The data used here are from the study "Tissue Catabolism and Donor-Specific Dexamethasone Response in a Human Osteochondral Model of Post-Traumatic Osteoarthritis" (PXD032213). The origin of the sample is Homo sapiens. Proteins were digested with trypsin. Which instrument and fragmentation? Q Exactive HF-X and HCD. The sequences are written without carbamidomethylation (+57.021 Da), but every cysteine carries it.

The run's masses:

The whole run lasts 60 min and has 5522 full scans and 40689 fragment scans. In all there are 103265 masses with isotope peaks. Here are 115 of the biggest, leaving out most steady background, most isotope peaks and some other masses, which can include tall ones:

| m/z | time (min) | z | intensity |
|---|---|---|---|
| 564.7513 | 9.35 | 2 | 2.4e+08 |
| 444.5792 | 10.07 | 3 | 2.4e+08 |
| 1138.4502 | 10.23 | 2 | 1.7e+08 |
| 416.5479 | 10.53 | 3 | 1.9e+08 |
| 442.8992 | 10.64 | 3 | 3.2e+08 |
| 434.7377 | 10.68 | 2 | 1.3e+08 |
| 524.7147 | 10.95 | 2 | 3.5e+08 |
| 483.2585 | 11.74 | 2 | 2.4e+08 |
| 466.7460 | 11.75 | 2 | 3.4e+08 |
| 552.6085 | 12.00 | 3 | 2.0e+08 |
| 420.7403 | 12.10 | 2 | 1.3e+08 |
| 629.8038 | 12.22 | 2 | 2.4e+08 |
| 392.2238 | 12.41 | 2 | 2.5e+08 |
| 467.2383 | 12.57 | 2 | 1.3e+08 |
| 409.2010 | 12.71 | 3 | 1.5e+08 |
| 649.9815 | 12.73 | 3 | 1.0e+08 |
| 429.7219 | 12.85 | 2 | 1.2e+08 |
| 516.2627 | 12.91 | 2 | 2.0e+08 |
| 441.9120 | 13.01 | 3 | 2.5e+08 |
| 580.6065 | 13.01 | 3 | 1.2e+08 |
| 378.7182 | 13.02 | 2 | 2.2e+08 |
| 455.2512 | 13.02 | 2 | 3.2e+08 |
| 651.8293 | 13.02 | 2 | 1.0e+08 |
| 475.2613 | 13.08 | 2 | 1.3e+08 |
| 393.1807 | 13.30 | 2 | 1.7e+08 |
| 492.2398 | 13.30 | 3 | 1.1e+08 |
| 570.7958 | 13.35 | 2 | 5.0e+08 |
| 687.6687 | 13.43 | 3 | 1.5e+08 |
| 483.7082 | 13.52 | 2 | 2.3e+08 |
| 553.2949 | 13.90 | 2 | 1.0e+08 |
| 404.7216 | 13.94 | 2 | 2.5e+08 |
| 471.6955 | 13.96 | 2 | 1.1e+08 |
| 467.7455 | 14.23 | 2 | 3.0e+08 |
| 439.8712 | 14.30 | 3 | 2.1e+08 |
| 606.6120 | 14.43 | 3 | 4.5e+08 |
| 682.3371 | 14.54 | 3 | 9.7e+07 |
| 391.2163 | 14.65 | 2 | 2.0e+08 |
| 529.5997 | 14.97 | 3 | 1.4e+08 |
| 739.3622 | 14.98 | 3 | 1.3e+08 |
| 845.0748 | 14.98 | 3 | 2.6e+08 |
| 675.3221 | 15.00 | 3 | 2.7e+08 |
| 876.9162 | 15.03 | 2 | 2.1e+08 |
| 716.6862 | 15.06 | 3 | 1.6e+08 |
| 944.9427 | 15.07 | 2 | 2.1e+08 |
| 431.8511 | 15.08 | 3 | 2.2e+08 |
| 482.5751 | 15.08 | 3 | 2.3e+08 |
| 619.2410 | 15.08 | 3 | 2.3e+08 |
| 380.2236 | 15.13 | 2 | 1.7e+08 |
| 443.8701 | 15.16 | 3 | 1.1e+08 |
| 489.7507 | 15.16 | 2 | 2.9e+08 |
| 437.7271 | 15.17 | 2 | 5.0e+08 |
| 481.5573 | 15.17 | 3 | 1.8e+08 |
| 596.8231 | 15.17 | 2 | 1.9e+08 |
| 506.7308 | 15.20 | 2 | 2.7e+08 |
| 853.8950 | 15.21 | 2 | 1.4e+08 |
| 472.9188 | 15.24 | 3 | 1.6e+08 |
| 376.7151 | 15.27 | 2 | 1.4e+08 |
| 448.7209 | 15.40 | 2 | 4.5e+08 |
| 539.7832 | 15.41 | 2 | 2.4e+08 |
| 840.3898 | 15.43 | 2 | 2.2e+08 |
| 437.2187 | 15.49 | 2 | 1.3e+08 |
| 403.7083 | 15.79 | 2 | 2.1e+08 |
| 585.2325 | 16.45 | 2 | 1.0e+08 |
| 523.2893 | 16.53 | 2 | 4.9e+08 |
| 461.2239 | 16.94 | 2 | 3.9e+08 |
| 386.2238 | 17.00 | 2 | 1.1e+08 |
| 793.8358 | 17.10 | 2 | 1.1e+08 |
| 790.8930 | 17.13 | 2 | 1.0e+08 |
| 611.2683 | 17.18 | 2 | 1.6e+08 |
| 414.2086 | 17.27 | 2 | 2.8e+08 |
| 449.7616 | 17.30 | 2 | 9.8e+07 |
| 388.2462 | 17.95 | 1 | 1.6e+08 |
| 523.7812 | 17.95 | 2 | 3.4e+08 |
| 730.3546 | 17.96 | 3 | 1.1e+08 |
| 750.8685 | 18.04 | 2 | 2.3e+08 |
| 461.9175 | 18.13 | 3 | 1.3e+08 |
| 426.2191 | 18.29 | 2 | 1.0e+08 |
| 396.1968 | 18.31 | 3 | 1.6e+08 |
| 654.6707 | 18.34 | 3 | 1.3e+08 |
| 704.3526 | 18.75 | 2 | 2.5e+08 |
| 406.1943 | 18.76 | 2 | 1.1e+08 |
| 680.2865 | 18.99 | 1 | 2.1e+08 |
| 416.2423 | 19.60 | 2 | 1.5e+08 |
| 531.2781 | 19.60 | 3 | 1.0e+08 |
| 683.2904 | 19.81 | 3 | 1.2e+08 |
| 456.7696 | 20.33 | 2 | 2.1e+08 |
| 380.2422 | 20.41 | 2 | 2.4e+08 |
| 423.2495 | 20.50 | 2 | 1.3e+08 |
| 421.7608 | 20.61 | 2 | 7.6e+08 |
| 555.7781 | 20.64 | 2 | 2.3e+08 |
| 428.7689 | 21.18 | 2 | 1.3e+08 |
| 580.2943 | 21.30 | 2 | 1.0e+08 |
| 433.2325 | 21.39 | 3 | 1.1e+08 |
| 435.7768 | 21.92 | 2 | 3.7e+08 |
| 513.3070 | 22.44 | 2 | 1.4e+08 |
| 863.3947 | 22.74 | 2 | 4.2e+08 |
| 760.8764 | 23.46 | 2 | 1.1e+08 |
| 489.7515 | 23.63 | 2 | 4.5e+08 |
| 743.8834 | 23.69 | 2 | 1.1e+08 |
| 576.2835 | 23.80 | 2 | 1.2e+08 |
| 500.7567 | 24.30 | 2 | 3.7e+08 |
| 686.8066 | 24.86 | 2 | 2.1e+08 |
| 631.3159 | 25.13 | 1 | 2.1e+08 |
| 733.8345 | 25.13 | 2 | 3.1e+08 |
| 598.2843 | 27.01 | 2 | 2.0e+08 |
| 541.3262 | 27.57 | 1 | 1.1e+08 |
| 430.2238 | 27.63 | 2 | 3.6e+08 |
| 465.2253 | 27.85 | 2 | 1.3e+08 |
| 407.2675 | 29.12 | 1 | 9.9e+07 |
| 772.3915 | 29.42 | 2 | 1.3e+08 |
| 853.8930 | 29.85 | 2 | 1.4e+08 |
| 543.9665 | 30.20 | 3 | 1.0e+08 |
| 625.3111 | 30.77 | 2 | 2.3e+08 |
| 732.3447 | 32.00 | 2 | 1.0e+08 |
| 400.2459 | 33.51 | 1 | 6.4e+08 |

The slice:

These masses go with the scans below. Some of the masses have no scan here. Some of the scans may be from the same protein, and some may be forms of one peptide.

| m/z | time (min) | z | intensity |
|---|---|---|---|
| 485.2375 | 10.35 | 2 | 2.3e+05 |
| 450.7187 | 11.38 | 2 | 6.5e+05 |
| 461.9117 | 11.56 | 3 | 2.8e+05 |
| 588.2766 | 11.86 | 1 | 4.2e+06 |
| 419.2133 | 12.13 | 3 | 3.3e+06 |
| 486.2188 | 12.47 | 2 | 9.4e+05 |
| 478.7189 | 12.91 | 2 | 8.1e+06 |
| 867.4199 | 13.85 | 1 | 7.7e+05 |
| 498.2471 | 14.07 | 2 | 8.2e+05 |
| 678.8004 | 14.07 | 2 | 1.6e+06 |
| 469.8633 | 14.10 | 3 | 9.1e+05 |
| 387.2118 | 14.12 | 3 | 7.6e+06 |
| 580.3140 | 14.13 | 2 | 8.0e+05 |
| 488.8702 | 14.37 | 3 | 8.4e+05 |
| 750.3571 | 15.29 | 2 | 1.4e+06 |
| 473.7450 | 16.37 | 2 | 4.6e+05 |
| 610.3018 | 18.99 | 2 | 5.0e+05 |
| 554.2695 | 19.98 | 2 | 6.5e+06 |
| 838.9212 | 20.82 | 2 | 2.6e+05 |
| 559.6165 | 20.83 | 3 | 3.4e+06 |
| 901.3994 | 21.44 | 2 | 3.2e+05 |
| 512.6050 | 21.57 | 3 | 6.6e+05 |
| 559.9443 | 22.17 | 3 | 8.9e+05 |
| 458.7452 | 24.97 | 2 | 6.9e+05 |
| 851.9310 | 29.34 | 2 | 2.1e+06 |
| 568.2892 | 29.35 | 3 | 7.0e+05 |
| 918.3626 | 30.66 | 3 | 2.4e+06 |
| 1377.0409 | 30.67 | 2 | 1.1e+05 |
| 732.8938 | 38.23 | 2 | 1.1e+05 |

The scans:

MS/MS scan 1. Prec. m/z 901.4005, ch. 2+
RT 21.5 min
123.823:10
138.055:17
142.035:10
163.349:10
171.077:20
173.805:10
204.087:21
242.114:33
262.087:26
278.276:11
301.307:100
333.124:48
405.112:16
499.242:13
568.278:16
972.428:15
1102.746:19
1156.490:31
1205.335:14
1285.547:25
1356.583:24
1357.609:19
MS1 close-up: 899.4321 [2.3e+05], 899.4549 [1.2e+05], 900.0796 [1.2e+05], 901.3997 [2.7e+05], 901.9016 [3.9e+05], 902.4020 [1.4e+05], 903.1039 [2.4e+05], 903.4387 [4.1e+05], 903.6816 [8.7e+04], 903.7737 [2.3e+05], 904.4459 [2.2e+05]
Peak labels: y4 568.278 | y10 1156.490 | y11 1285.547 | y12 1356.583 | b2 262.087 | b3 333.124 | b5-H2O 499.242
Candidates:
#1 TCALAEGQSCGVYTER (confidence 0.90)
From: Insulin-like growth factor-binding protein 5 (IGFBP5, P24593)

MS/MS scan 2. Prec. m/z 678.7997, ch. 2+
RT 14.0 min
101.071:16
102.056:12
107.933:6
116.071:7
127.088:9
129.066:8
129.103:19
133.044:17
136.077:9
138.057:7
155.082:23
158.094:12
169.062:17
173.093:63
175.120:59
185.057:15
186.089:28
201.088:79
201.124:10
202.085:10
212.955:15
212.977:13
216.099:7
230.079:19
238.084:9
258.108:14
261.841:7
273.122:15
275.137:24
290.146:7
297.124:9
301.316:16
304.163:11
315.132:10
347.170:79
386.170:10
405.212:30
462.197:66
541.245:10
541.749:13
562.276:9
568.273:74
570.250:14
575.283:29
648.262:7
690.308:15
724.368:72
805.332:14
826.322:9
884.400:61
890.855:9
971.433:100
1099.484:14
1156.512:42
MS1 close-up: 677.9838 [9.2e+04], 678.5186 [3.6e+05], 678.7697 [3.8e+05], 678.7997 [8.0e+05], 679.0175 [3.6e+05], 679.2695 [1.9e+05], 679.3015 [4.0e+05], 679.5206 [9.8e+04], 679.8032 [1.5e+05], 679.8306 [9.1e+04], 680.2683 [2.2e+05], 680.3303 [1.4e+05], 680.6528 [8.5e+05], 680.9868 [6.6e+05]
Peak labels: y1 175.120 | y2 304.163 | y3 405.212 | y4 568.273 | y6 724.368 | y7 884.400 | y8 971.433 | y9 1099.484 | y10 1156.512 | b2 201.088 | b3 258.108 | b4 386.170 | y1-NH3 158.094 | y9-H2O++ 541.245 | y10-NH3++ 570.250 | a2 173.093 | int. GQ 186.089 | int. QS 216.099 | int. GQS 273.122 | int. EGQ-H2O 297.124 | int. EGQ 315.132 | Q immonium 101.071 | E immonium 102.056 | C(cam) immonium 133.044 | Y immonium 136.077 | y9-H2O++ M+1 541.749
Candidates:
#1 AEGQSCGVYTER (confidence 0.99)
From: Insulin-like growth factor-binding protein 5 (IGFBP5, P24593)

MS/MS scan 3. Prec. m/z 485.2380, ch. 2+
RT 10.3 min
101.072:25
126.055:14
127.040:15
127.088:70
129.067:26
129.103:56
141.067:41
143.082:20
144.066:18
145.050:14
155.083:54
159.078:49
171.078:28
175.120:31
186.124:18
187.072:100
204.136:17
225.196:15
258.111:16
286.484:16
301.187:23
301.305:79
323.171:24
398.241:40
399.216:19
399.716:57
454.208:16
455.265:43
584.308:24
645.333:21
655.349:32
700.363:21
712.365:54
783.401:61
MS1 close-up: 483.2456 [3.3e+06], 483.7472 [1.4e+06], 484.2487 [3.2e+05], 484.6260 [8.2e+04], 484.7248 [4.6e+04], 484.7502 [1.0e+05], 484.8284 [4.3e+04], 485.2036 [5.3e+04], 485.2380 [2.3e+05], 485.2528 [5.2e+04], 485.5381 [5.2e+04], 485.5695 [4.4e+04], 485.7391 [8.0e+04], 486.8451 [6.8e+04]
Peak labels: y2 204.136 | y3 301.187 | y4 398.241 | y5 455.265 | y6 584.308 | y7 655.349 | y8 712.365 | y9 783.401 | b2 187.072 | b3 258.111 | y1-H2O 129.103 | y2-H2O 186.124 | a2 159.078
Candidates:
#1 GEAGAEGPPGK (confidence 0.99)
From: Collagen alpha-1(XI) chain (COL11A1, P12107)

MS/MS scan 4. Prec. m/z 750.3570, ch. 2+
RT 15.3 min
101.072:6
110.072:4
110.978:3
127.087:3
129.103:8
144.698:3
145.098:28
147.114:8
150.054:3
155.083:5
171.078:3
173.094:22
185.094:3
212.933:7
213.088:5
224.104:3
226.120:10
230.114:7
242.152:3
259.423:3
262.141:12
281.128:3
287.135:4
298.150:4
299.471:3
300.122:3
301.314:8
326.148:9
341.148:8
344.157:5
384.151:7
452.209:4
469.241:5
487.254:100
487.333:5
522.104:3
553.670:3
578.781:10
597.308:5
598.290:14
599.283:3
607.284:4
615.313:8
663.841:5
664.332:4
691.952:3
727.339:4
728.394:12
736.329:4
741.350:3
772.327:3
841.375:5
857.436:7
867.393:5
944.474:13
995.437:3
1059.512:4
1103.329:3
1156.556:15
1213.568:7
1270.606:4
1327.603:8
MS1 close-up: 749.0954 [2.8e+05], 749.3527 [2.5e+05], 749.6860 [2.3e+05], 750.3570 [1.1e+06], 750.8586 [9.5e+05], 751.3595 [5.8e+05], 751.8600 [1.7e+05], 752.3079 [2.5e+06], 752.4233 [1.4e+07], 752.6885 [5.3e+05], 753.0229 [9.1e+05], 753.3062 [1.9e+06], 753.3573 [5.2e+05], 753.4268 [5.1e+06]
Peak labels: y1 147.114 | y2 262.141 | y4 487.254 | y5 615.313 | y6 728.394 | y7 857.436 | y8 944.474 | y9 1059.512 | y10 1156.556 | y10++ 578.781 | y11 1213.568 | y11++ 607.284 | y12 1270.606 | y13 1327.603 | b2 173.094 | b3 230.114 | b4 287.135 | b5 344.157 | y1-H2O 129.103 | y4-H2O 469.241 | y5-H2O 597.308 | y5-NH3 598.290 | b2-H2O 155.083 | b5-H2O 326.148 | b10-H2O 867.393 | b11-H2O 995.437 | a2 145.098 | prec-H2O++ 741.350 | int. PD-CO 185.094 | int. PD 213.088 | int. QP 226.120 | int. LQ 242.152 | int. PDS 300.122 | int. PQD 341.148 | Q immonium 101.072
Candidates:
#1 TAGGGPDSELQPQDK (confidence 0.99)
From: Bone morphogenetic protein 3 (BMP3, P12645)

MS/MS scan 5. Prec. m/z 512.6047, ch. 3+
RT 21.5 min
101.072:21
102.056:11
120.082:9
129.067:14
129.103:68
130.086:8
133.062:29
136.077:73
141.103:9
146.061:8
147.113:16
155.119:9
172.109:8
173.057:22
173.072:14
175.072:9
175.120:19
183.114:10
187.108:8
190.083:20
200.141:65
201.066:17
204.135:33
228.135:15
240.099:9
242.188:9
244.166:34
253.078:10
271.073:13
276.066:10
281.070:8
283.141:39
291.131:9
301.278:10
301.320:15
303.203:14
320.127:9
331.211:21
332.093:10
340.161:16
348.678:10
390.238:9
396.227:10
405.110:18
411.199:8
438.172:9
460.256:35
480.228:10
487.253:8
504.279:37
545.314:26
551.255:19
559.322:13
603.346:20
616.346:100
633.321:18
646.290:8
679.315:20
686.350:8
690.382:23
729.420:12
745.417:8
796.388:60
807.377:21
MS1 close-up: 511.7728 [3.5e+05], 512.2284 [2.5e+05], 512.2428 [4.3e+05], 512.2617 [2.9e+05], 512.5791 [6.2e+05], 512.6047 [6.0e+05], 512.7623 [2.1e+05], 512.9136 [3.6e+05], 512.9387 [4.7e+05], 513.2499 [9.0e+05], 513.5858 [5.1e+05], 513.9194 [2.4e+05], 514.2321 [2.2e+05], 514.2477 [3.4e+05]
Peak labels: y1 175.120 | y3 331.211 | y4 460.256 | y5 559.322 | y6 616.346 | y7 729.420 | b4 438.172 | b5 551.255 | b6 679.315 | b6++ 340.161 | b7 807.377 | Q immonium 101.072 | E immonium 102.056
Candidates:
#1 NEHGIQQIGVEVGR (confidence 0.99)
From: Collagen alpha-1(XI) chain (COL11A1, P12107)

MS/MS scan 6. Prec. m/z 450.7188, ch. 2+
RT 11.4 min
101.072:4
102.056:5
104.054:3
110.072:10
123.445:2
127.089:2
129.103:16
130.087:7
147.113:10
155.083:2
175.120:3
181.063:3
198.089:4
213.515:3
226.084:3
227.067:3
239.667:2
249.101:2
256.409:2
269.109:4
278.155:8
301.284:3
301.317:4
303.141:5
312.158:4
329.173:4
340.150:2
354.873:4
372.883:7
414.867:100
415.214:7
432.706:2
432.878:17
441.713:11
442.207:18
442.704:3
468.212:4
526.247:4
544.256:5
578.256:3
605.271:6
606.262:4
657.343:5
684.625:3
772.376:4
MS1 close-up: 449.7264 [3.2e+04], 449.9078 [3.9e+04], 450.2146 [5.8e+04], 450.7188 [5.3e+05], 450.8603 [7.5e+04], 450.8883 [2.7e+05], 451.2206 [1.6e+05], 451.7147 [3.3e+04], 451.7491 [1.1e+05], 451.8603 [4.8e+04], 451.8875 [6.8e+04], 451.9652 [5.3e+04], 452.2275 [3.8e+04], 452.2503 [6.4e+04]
Peak labels: y1 147.113 | y2 278.155 | y3 415.214 | y4 544.256 | y5 657.343 | y5++ 329.173 | y6 772.376 | y1-H2O 129.103 | y1-NH3 130.087 | y4-H2O 526.247 | b2-H2O 226.084 | b2-NH3 227.067 | b3-NH3 340.150 | b4-H2O 468.212 | b5-H2O 605.271 | b5-NH3 606.262 | b5-H2O++ 303.141 | a1 101.072 | prec-H2O++ 441.713 | prec-NH3++ 442.207 | E immonium 102.056 | M immonium 104.054 | H immonium 110.072
Candidates:
#1 QDIEHMK (confidence 0.99)
From: Collagen alpha-1(XI) chain (COL11A1, P12107)

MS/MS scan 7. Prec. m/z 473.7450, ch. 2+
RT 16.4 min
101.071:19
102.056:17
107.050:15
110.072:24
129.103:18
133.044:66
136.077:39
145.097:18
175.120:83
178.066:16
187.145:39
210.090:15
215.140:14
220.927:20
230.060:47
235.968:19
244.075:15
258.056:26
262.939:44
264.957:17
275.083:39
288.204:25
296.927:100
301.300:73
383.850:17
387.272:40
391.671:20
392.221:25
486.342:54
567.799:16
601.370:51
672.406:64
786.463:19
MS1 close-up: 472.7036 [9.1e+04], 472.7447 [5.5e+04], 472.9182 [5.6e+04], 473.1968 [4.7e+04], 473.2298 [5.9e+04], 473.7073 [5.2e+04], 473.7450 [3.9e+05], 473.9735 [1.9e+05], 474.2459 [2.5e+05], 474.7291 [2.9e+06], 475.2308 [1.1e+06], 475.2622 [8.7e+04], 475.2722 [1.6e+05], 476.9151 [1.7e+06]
Peak labels: y1 175.120 | y2 288.204 | y3 387.272 | y4 486.342 | y5 601.370 | y6 672.406 | b2 275.083 | b2-NH3 258.056 | a1 133.044
Candidates:
#1 CNADVVIR (confidence 0.99)
From: Metalloproteinase inhibitor 2 (TIMP2, P16035)

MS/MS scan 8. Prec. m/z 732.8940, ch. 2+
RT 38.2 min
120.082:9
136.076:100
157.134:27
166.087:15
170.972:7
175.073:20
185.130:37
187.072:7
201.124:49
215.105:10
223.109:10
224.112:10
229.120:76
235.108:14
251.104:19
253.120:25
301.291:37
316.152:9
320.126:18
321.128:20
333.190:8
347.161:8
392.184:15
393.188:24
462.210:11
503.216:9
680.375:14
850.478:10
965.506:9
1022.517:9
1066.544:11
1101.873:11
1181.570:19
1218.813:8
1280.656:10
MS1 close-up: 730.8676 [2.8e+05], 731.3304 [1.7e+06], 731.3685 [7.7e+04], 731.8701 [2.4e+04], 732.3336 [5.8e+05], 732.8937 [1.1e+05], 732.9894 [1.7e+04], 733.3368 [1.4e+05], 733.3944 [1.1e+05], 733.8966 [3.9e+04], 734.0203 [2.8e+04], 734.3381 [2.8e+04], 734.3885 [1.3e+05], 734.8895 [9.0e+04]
Peak labels: y3 333.190 | y6 680.375 | y8 850.478 | y9 965.506 | y10 1066.544 | y11 1181.570 | y12 1280.656 | b2 185.130 | a2 157.134 | int. VDT 316.152 | F immonium 120.082
Candidates:
#1 AIVDTN[+0.9840]GITVFGTR (confidence 0.99)
From: Collagen alpha-1(XI) chain (COL11A1, P12107)

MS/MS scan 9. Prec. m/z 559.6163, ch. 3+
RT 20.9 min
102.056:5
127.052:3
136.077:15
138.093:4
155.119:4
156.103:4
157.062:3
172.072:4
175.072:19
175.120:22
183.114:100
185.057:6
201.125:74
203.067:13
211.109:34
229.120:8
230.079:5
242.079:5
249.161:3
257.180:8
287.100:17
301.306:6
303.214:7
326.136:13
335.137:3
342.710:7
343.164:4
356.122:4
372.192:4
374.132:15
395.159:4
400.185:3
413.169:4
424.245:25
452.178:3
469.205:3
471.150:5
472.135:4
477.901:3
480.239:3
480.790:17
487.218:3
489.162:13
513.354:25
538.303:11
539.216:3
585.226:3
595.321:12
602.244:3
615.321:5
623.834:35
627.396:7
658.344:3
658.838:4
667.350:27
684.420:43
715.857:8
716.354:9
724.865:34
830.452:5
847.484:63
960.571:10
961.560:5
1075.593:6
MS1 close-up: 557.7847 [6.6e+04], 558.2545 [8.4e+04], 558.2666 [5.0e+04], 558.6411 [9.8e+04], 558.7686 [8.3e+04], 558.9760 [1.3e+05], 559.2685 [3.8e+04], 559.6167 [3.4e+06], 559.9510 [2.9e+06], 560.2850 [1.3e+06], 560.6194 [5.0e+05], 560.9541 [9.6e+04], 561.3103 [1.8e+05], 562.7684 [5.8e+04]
Peak labels: y1 175.120 | y2 303.214 | y4 513.354 | y4++ 257.180 | y5 627.396 | y6 684.420 | y6++ 342.710 | y7 847.484 | y7++ 424.245 | y8 960.571 | y8++ 480.790 | y9 1075.593 | y9++ 538.303 | y10++ 595.321 | y11++ 623.834 | y12++ 667.350 | y13++ 724.865 | b2 229.120 | b6 602.244 | y7-NH3 830.452 | y11-NH3++ 615.321 | y12-H2O++ 658.344 | y12-NH3++ 658.838 | y13-H2O++ 715.857 | y13-NH3++ 716.354 | b2-H2O 211.109 | b3-H2O 326.136 | b4-H2O 413.169 | a1 102.056 | a2 201.125 | int. GN 172.072 | int. DS-CO 175.072 | int. DS-H2O 185.057 | int. DS 203.067 | int. ND 230.079 | int. GND 287.100 | int. YGN 335.137 | int. NDI 343.164 | int. DSGN 374.132 | int. GNDI 400.185 | Y immonium 136.077
Candidates:
#1 EVDSGNDIYGNPIKR (confidence 0.99)
From: Metalloproteinase inhibitor 2 (TIMP2, P16035)

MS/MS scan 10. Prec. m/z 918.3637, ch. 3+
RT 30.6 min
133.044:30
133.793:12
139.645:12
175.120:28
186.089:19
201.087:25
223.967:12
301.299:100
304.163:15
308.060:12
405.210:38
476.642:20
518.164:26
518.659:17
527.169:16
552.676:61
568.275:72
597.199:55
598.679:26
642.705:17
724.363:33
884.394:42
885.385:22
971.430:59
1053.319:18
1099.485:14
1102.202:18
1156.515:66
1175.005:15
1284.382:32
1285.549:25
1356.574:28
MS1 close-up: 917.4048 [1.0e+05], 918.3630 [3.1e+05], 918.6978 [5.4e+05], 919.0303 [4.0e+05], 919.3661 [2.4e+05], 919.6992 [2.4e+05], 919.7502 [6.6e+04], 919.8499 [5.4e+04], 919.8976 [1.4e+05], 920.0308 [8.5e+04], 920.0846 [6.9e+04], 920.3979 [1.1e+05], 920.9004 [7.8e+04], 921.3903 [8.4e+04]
Against scan 1, this peptide measures about 951.28 Da heavier. Recurring here: scan 1's y4, y10, y11 and y12. Shifted by that mass: scan 1's b3 to 1284.382 (b11 here).
Peak labels: y1 175.120 | y2 304.163 | y3 405.210 | y4 568.275 | y6 724.363 | y7 884.394 | y8 971.430 | y9 1099.485 | y10 1156.515 | y11 1285.549 | y12 1356.574 | b9 1053.319 | b11 1284.382 | int. GQ 186.089 | int. AE 201.087 | C(cam) immonium 133.044
Candidates:
#1 EPGCGCCMTCALAEGQSCGVYTER (confidence 0.99)
From: Insulin-like growth factor-binding protein 5 (IGFBP5, P24593)

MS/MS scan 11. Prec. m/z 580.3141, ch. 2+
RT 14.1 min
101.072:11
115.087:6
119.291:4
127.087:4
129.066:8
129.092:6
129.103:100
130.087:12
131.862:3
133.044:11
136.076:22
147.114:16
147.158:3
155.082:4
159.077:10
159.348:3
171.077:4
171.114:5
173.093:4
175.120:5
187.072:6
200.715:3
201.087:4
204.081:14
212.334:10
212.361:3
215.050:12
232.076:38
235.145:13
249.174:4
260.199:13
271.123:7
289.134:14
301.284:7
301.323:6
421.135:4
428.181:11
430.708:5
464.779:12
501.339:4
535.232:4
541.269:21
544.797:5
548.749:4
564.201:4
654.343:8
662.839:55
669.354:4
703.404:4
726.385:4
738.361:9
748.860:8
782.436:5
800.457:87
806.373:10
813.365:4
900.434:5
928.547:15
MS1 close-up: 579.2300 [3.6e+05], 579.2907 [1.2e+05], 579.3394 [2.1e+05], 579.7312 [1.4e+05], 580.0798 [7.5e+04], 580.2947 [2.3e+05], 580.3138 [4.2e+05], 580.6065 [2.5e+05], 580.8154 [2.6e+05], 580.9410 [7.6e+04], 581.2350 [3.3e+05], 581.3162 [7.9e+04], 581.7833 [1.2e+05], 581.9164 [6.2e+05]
Peak labels: y1 147.114 | y2 260.199 | y4 501.339 | y6 703.404 | y7 800.457 | y8 928.547 | y8++ 464.779 | y9++ 544.797 | b2 232.076 | b8 900.434 | y1-H2O 129.103 | y1-NH3 130.087 | a2 204.081 | int. PSDQ 428.181 | int. PSDQI 541.269 | Q immonium 101.072 | C(cam) immonium 133.044
Candidates:
#1 ACKPSDQILK (confidence 0.99)
From: Tumor necrosis factor receptor superfamily member 11B (TNFRSF11B, O00300)

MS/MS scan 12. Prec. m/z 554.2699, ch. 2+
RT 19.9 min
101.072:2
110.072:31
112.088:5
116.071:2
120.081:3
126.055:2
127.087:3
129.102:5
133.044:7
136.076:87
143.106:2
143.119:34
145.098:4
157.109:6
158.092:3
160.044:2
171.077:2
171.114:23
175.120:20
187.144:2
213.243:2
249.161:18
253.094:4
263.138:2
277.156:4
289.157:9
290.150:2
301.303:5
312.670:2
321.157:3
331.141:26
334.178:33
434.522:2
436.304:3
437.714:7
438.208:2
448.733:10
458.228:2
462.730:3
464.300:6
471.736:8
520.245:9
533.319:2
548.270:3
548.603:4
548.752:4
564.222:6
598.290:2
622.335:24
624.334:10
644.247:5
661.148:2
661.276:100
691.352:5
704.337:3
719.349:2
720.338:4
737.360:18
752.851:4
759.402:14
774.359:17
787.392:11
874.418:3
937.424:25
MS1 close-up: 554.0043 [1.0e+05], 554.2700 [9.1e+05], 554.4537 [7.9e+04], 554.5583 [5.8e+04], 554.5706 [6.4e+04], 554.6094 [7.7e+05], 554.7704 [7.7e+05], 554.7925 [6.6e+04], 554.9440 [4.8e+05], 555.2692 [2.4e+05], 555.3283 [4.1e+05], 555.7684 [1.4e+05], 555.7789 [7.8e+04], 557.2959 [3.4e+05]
Peak labels: y1 175.120 | y2 290.150 | y4 564.222 | y5 661.276 | y5++ 331.141 | y6 774.359 | y7 937.424 | b2 171.114 | b3 334.178 | y1-H2O 157.109 | y1-NH3 158.092 | y5-NH3 644.247 | a2 143.119 | int. YL-CO 249.161 | int. VY 263.138 | int. YL 277.156 | R-NH3 immonium 112.088 | C(cam) immonium 133.044 | Y immonium 136.076
Candidates:
#1 AVYLPNCDR (confidence 0.99)
From: Insulin-like growth factor-binding protein 5 (IGFBP5, P24593)

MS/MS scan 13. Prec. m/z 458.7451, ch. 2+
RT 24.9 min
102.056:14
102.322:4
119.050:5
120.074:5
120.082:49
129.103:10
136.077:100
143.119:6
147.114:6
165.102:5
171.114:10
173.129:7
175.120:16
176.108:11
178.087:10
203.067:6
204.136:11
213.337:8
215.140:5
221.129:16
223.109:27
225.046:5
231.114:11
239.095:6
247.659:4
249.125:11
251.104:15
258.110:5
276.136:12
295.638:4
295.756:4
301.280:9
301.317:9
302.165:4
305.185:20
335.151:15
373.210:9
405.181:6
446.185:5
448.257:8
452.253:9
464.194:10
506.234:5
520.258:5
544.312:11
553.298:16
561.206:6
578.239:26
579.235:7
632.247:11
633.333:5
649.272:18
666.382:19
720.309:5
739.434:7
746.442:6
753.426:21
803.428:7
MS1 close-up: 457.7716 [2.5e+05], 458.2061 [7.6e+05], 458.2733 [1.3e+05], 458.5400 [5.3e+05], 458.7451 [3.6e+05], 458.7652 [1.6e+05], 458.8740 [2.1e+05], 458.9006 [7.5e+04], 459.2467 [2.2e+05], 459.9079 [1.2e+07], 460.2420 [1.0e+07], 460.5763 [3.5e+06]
Peak labels: y1 147.114 | y2 204.136 | y3 305.185 | y4 452.253 | y5 553.298 | y6 666.382 | y7 753.426 | b2 251.104 | y1-H2O 129.103 | a2 223.109 | int. IT 215.140 | F immonium 120.082 | Y immonium 136.077
Candidates:
#1 YSITFTGK (confidence 0.99)
From: Spondin-2 (SPON2, Q9BUD6)
Apparently also in the isolation window: FTFQEAANECR (3+), giving y1 175.120 | b2 249.125 | y2 335.151 | y3 464.194 | y4 578.239 | y5 649.272 | y6 720.309

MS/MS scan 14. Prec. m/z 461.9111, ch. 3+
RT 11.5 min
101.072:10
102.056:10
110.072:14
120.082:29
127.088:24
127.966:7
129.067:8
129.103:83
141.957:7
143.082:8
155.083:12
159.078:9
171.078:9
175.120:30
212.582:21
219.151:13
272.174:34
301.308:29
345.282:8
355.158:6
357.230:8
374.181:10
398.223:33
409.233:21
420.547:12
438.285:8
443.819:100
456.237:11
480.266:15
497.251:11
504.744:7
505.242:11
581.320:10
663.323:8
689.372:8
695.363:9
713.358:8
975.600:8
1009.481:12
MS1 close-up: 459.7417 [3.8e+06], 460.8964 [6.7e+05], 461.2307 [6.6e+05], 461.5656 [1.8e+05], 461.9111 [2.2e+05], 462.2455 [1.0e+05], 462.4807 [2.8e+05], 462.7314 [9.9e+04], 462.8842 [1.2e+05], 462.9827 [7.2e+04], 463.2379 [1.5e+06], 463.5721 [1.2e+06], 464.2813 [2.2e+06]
Peak labels: y1 175.120 | y2 272.174 | y3 409.233 | y4 480.266 | y5 581.320 | y6 695.363 | y10 1009.481 | y10++ 505.242 | b7 689.372 | b3-H2O 357.230 | prec-NH3+++ 456.237 | E immonium 102.056 | H immonium 110.072 | F immonium 120.082
Candidates:
#1 KFVGGAENTAHPR (confidence 0.99)
From: Insulin-like growth factor-binding protein 5 (IGFBP5, P24593)

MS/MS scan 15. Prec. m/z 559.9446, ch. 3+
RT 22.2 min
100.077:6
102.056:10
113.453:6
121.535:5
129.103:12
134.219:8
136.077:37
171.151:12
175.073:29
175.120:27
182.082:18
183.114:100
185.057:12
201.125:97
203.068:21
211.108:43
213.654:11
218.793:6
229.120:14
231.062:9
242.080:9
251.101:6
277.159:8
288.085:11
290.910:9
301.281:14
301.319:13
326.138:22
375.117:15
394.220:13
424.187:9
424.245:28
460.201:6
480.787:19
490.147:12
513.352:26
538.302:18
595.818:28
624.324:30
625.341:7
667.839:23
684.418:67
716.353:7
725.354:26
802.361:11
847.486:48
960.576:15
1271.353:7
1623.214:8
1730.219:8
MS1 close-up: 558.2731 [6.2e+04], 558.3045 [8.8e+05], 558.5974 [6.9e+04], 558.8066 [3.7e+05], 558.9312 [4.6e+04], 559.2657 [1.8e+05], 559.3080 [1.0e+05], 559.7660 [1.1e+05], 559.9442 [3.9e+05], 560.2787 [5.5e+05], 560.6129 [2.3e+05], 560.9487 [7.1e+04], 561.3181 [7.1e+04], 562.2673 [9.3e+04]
Compared with scan 9, this peptide measures about 0.98 Da heavier. The peaks in common include scan 9's y1, y4, y6, y7, y7++, y8, y8++ and y9++. Moved by the same mass, divided by the ion's charge: that scan's y10++ to 595.818, y11++ to 624.324, y12++ to 667.839, y13++ to 725.354.
Peak labels: y1 175.120 | y4 513.352 | y6 684.418 | y7 847.486 | y7++ 424.245 | y8 960.576 | y8++ 480.787 | y9++ 538.302 | y10++ 595.818 | y11++ 624.324 | y12++ 667.839 | y13++ 725.354 | b2 229.120 | y13-H2O++ 716.353 | b2-H2O 211.108 | b3-H2O 326.138 | a1 102.056 | a2 201.125 | int. DS-CO 175.073 | int. DS-H2O 185.057 | int. DS 203.068 | int. N[+0.9840]D 231.062 | int. GN[+0.9840]D 288.085 | int. DSGN[+0.9840] 375.117 | Y immonium 136.077
Candidates:
#1 EVDSGN[+0.9840]DIYGNPIKR (confidence 0.99)
From: Metalloproteinase inhibitor 2 (TIMP2, P16035)

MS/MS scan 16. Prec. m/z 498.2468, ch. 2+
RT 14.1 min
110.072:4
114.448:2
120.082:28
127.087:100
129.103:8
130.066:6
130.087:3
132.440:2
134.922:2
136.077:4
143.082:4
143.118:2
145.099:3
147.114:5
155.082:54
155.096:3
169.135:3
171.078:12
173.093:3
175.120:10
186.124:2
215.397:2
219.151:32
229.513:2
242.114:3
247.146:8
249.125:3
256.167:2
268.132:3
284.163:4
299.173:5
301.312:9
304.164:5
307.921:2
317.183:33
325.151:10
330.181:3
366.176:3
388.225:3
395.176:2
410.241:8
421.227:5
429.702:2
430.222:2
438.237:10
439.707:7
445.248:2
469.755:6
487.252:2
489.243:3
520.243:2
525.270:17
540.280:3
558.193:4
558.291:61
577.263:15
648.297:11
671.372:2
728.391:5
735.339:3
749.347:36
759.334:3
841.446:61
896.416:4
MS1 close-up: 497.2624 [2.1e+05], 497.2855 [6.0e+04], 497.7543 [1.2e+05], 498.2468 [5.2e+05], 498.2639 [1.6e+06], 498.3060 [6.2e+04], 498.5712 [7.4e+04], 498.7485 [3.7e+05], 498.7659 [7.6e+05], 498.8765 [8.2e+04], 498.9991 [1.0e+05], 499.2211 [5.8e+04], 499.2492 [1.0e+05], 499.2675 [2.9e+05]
Peak labels: y1 175.120 | y2 304.164 | y4 520.243 | y5 577.263 | y6 648.297 | y7 749.347 | y8 896.416 | b2 247.146 | y7-H2O++ 366.176 | y8-H2O++ 439.707 | b3-H2O 330.181 | a2 219.151 | prec-H2O++ 489.243 | F immonium 120.082
Candidates:
#1 VFTAGSEER (confidence 0.99)
From: Inactive tyrosine-protein kinase 7 (PTK7, Q13308)

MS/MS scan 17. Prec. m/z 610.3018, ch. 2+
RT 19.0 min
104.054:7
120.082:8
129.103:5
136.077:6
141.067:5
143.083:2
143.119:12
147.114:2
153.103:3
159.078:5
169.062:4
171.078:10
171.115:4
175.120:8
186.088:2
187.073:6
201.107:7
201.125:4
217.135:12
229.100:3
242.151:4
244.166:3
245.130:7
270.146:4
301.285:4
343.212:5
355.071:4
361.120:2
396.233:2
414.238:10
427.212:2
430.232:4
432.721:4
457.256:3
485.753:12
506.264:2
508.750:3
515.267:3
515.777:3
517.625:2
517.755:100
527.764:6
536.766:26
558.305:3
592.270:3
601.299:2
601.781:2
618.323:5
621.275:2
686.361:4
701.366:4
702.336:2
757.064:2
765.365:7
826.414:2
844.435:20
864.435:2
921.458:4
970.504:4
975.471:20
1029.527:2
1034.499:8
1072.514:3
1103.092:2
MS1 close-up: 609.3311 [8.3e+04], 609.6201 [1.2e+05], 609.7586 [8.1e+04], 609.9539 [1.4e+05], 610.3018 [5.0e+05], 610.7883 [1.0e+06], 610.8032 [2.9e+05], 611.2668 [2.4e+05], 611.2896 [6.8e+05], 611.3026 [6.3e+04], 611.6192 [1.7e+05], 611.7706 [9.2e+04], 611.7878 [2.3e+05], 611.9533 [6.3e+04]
Peak labels: y1 175.120 | y3 343.212 | y4 457.256 | y5 558.305 | y6 686.361 | y8 844.435 | y9 975.471 | y10 1072.514 | y10++ 536.766 | b2 245.130 | y8-H2O 826.414 | y10-H2O++ 527.764 | a2 217.135 | prec-H2O++ 601.299 | prec-NH3++ 601.781 | M immonium 104.054 | F immonium 120.082
Candidates:
#1 FPMGTQTNPAR (confidence 0.99)
From: Collagen alpha-1(XI) chain (COL11A1, P12107)

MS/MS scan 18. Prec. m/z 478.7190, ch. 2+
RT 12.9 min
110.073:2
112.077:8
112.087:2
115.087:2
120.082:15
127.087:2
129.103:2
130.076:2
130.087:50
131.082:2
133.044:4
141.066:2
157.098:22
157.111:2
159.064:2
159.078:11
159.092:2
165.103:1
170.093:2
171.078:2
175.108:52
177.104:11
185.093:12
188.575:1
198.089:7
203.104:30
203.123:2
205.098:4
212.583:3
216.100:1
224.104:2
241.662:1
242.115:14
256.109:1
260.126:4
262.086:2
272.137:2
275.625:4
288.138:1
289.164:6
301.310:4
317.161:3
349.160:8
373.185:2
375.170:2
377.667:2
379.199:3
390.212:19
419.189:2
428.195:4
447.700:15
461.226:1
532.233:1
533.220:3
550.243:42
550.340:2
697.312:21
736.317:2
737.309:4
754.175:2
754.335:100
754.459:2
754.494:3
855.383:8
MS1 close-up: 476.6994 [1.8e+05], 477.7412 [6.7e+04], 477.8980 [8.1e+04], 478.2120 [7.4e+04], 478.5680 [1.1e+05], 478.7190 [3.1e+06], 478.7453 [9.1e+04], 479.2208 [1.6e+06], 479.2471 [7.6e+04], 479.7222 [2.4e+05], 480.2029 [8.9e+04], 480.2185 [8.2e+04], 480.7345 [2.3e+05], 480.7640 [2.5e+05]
Peak labels: y2 289.164 | y3 390.212 | y4 550.243 | y4++ 275.625 | y5 697.312 | y5++ 349.160 | y6 754.335 | y6++ 377.667 | y7 855.383 | y7++ 428.195 | b2 203.104 | b3 260.126 | y1-H2O 157.111 | y2-NH3 272.137 | y3-NH3 373.185 | y4-H2O 532.233 | y4-NH3 533.220 | y6-H2O 736.317 | y6-NH3 737.309 | y7-H2O++ 419.189 | b2-H2O 185.093 | b3-H2O 242.115 | a2 175.108 | int. TG-CO 131.082 | int. TG-H2O 141.066 | int. TG 159.078 | int. GF-CO 177.104 | int. TN-H2O 198.089 | int. GF 205.098 | int. TN 216.100 | int. CT 262.086 | R-NH3 immonium 112.087 | F immonium 120.082 | C(cam) immonium 133.044
Candidates:
#1 TTGFCTNR (confidence 0.99)
From: Collagen alpha-1(XI) chain (COL11A1, P12107)

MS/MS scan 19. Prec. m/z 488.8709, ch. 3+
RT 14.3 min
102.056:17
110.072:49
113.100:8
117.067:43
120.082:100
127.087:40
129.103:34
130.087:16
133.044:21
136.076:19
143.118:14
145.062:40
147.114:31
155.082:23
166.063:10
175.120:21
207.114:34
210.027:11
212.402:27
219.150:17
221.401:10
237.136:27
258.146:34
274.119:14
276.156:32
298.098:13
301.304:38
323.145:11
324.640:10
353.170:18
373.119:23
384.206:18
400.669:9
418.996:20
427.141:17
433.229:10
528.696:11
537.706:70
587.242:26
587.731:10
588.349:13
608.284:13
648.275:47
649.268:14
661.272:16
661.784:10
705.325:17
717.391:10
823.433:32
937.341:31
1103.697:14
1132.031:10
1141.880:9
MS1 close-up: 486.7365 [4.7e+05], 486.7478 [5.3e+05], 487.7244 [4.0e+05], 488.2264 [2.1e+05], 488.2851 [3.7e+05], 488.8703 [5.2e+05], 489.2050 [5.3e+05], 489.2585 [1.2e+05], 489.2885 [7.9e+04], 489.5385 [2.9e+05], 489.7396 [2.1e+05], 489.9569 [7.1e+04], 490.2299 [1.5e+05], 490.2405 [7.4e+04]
Peak labels: y1 147.114 | y2 276.156 | y5 648.275 | y5++ 324.640 | y7 937.341 | y9++ 587.242 | b2 145.062 | b9++ 537.706 | y1-H2O 129.103 | y1-NH3 130.087 | y2-H2O 258.146 | b3-H2O 274.119 | b9-H2O++ 528.696 | a2 117.067 | int. VH 237.136 | int. HC 298.098 | int. PCD 373.119 | int. FVH 384.206 | int. HCE 427.141 | E immonium 102.056 | H immonium 110.072 | F immonium 120.082 | C(cam) immonium 133.044
Candidates:
#1 GSFVHCEPCDEK (confidence 0.99)
From: Insulin-like growth factor-binding protein 5 (IGFBP5, P24593)

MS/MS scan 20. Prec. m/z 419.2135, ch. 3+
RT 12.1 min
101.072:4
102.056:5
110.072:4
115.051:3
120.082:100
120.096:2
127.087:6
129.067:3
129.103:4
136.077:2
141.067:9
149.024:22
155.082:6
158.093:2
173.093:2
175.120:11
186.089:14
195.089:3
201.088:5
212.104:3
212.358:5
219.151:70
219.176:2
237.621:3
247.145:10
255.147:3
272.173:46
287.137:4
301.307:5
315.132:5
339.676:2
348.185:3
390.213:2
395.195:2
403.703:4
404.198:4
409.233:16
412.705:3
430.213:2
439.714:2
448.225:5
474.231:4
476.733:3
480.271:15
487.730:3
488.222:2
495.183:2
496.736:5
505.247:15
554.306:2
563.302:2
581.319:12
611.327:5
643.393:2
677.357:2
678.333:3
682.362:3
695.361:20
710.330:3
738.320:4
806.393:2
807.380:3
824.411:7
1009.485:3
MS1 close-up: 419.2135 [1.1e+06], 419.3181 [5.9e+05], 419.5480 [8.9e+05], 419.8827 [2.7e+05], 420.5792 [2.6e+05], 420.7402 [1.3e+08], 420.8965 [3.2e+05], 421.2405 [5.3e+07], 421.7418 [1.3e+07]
Relative to scan 14, the neutral mass is about 128.09 Da lighter. Recurring here: scan 14's y1, y2, y3, y4, y5, y6, y10 and y10++.
Peak labels: y1 175.120 | y2 272.173 | y3 409.233 | y4 480.271 | y5 581.319 | y6 695.361 | y6++ 348.185 | y7 824.411 | y7++ 412.705 | y8++ 448.225 | y9++ 476.733 | y10 1009.485 | y10++ 505.247 | b2 247.145 | y1-NH3 158.093 | y2-NH3 255.147 | y5-H2O 563.302 | y6-H2O 677.357 | y6-NH3 678.333 | y7-H2O 806.393 | y7-NH3 807.380 | y7-H2O++ 403.703 | y8-NH3++ 439.714 | y10-NH3++ 496.736 | a2 219.151 | int. GA-CO 101.072 | int. GG 115.051 | int. GA 129.067 | int. TA-H2O 155.082 | int. TA 173.093 | int. GGA 186.089 | int. AE 201.088 | int. NTA 287.137 | int. AEN 315.132 | E immonium 102.056 | H immonium 110.072 | F immonium 120.082
Candidates:
#1 FVGGAENTAHPR (confidence 0.99)
From: Insulin-like growth factor-binding protein 5 (IGFBP5, P24593)

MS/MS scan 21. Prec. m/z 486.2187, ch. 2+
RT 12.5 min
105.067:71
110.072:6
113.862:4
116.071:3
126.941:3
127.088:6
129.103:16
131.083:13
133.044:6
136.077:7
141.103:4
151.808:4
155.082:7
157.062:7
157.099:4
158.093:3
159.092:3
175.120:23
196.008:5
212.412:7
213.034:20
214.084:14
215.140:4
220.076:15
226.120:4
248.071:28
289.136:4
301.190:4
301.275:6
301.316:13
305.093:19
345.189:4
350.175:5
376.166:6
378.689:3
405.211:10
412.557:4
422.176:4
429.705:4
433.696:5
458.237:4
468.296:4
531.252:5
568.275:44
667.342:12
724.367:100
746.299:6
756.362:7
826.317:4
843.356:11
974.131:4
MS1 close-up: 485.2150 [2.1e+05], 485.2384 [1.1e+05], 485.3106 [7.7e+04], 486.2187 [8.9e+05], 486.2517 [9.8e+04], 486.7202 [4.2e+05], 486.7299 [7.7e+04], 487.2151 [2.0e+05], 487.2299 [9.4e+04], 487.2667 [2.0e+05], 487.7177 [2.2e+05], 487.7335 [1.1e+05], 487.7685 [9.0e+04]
Compared with scan 2, the neutral mass is about 385.16 Da lighter. Shared peaks include scan 2's y1, y3, y4 and y6.
Peak labels: y1 175.120 | y3 405.211 | y4 568.275 | y5 667.342 | y6 724.367 | b2 248.071 | b3 305.093 | y1-NH3 158.093 | y7-H2O++ 433.696 | a2 220.076 | int. GV-CO 129.103 | int. GV 157.099 | C(cam) immonium 133.044 | Y immonium 136.077
Candidates:
#1 SCGVYTER (confidence 0.99)
From: Insulin-like growth factor-binding protein 5 (IGFBP5, P24593)

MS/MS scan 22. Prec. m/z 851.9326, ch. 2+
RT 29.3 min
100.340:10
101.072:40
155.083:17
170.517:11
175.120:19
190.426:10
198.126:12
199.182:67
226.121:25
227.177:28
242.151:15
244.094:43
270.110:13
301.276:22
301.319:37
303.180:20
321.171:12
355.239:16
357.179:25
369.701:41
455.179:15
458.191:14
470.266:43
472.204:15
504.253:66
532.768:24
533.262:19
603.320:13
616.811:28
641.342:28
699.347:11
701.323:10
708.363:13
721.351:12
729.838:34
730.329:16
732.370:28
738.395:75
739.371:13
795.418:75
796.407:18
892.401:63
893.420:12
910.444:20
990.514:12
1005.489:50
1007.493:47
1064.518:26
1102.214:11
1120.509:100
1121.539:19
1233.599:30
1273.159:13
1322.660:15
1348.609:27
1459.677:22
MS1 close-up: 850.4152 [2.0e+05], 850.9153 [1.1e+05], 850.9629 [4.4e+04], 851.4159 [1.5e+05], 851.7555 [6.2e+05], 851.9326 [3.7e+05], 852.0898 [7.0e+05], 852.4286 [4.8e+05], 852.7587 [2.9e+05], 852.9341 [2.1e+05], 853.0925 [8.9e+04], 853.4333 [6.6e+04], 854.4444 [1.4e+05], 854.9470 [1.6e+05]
Peak labels: y1 175.120 | y2 303.180 | y5 603.320 | y6 732.370 | y7 892.401 | y8 1005.489 | y9 1120.509 | y10 1233.599 | b2 227.177 | b3 355.239 | b4 470.266 | y12-NH3 1459.677 | y12-H2O++ 729.838 | y12-NH3++ 730.329 | a2 199.182 | int. IQD 357.179 | int. QDID 472.204 | Q immonium 101.072
Candidates:
#1 IIQDIDLCENSVQR (confidence 0.99)
From: Tumor necrosis factor receptor superfamily member 11B (TNFRSF11B, O00300)

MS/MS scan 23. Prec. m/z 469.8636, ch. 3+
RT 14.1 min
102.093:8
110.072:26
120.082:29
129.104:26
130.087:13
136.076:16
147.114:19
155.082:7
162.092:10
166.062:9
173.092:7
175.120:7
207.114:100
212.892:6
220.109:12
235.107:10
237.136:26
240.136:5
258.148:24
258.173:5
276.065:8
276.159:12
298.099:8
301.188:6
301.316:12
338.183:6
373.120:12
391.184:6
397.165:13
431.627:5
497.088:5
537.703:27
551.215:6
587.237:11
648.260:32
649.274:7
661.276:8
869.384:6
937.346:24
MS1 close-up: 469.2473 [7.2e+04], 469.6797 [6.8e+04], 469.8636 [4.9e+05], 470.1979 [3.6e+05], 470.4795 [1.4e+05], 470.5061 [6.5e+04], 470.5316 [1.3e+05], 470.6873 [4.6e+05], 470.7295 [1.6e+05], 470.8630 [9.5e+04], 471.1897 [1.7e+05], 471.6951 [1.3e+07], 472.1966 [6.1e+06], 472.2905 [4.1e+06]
Compared with scan 19, the neutral mass is about 57.02 Da lighter. Shared peaks include that scan's y1, y2, y5, y7 and y9++.
Peak labels: y1 147.114 | y2 276.159 | y3 391.184 | y4 551.215 | y5 648.260 | y7 937.346 | y8++ 537.703 | y9++ 587.237 | b2 235.107 | y1-H2O 129.104 | y1-NH3 130.087 | y2-H2O 258.148 | a2 207.114 | int. VH 237.136 | int. CD 276.065 | int. HC 298.099 | int. PCD 373.120 | int. VHC 397.165 | H immonium 110.072 | F immonium 120.082
Candidates:
#1 SFVHCEPCDEK (confidence 0.99)
From: Insulin-like growth factor-binding protein 5 (IGFBP5, P24593)

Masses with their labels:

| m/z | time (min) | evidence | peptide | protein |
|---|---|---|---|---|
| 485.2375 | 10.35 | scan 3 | GEAGAEGPPGK | COL11A1 |
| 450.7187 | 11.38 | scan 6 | QDIEHMK | COL11A1 |
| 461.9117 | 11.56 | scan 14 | KFVGGAENTAHPR | IGFBP5 |
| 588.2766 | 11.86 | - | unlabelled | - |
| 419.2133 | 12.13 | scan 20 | FVGGAENTAHPR | IGFBP5 |
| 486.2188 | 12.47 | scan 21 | SCGVYTER | IGFBP5 |
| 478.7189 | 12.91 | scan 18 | TTGFCTNR | COL11A1 |
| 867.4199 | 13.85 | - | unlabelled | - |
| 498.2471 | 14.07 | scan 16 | VFTAGSEER | PTK7 |
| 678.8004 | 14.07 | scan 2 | AEGQSCGVYTER | IGFBP5 |
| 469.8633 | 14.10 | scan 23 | SFVHCEPCDEK | IGFBP5 |
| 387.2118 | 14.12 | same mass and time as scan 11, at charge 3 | ACKPSDQILK | TNFRSF11B |
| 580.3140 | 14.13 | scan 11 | ACKPSDQILK | TNFRSF11B |
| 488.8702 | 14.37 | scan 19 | GSFVHCEPCDEK | IGFBP5 |
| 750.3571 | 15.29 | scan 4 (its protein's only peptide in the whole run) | TAGGGPDSELQPQDK | BMP3 (rests on one peptide) |
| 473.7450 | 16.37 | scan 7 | CNADVVIR | TIMP2 |
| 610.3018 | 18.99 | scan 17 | FPMGTQTNPAR | COL11A1 |
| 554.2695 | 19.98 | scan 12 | AVYLPNCDR | IGFBP5 |
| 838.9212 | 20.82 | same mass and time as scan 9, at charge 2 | EVDSGNDIYGNPIKR | TIMP2 |
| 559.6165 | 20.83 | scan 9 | EVDSGNDIYGNPIKR | TIMP2 |
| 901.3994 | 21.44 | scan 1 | TCALAEGQSCGVYTER | IGFBP5 |
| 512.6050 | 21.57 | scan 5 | NEHGIQQIGVEVGR | COL11A1 |
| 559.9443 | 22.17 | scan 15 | EVDSGN[+0.9840]DIYGNPIKR | TIMP2 |
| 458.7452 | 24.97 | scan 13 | YSITFTGK | SPON2 |
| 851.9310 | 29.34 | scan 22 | IIQDIDLCENSVQR | TNFRSF11B |
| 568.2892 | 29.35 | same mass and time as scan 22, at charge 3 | IIQDIDLCENSVQR | TNFRSF11B |
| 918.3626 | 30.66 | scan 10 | EPGCGCCMTCALAEGQSCGVYTER | IGFBP5 |
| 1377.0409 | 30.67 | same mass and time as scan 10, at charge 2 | EPGCGCCMTCALAEGQSCGVYTER | IGFBP5 |
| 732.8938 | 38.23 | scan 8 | AIVDTN[+0.9840]GITVFGTR | COL11A1 |

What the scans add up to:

- Scans 1, 2, 10, 12, 14, 19, 20, 21 and 23: 9 peptides of Insulin-like growth factor-binding protein 5 (IGFBP5, P24593). These scans cover residues 22-33, 50-73, 164-176 and 213-221 of its 272 residues.
- Scans 3, 5, 6, 8, 17 and 18: 6 peptides of Collagen alpha-1(XI) chain (COL11A1, P12107). These scans cover residues 57-64, 120-133, 196-209, 1381-1391 and 1588-1605 of its 1806 residues.
- Scans 7, 9 and 15: 2 peptides of Metalloproteinase inhibitor 2 (TIMP2, P16035). These scans cover residues 39-46 and 54-68 of its 220 residues.
- Scans 11 and 22: 2 peptides of Tumor necrosis factor receptor superfamily member 11B (TNFRSF11B, O00300). These scans cover residues 270-283 and 318-327 of its 401 residues.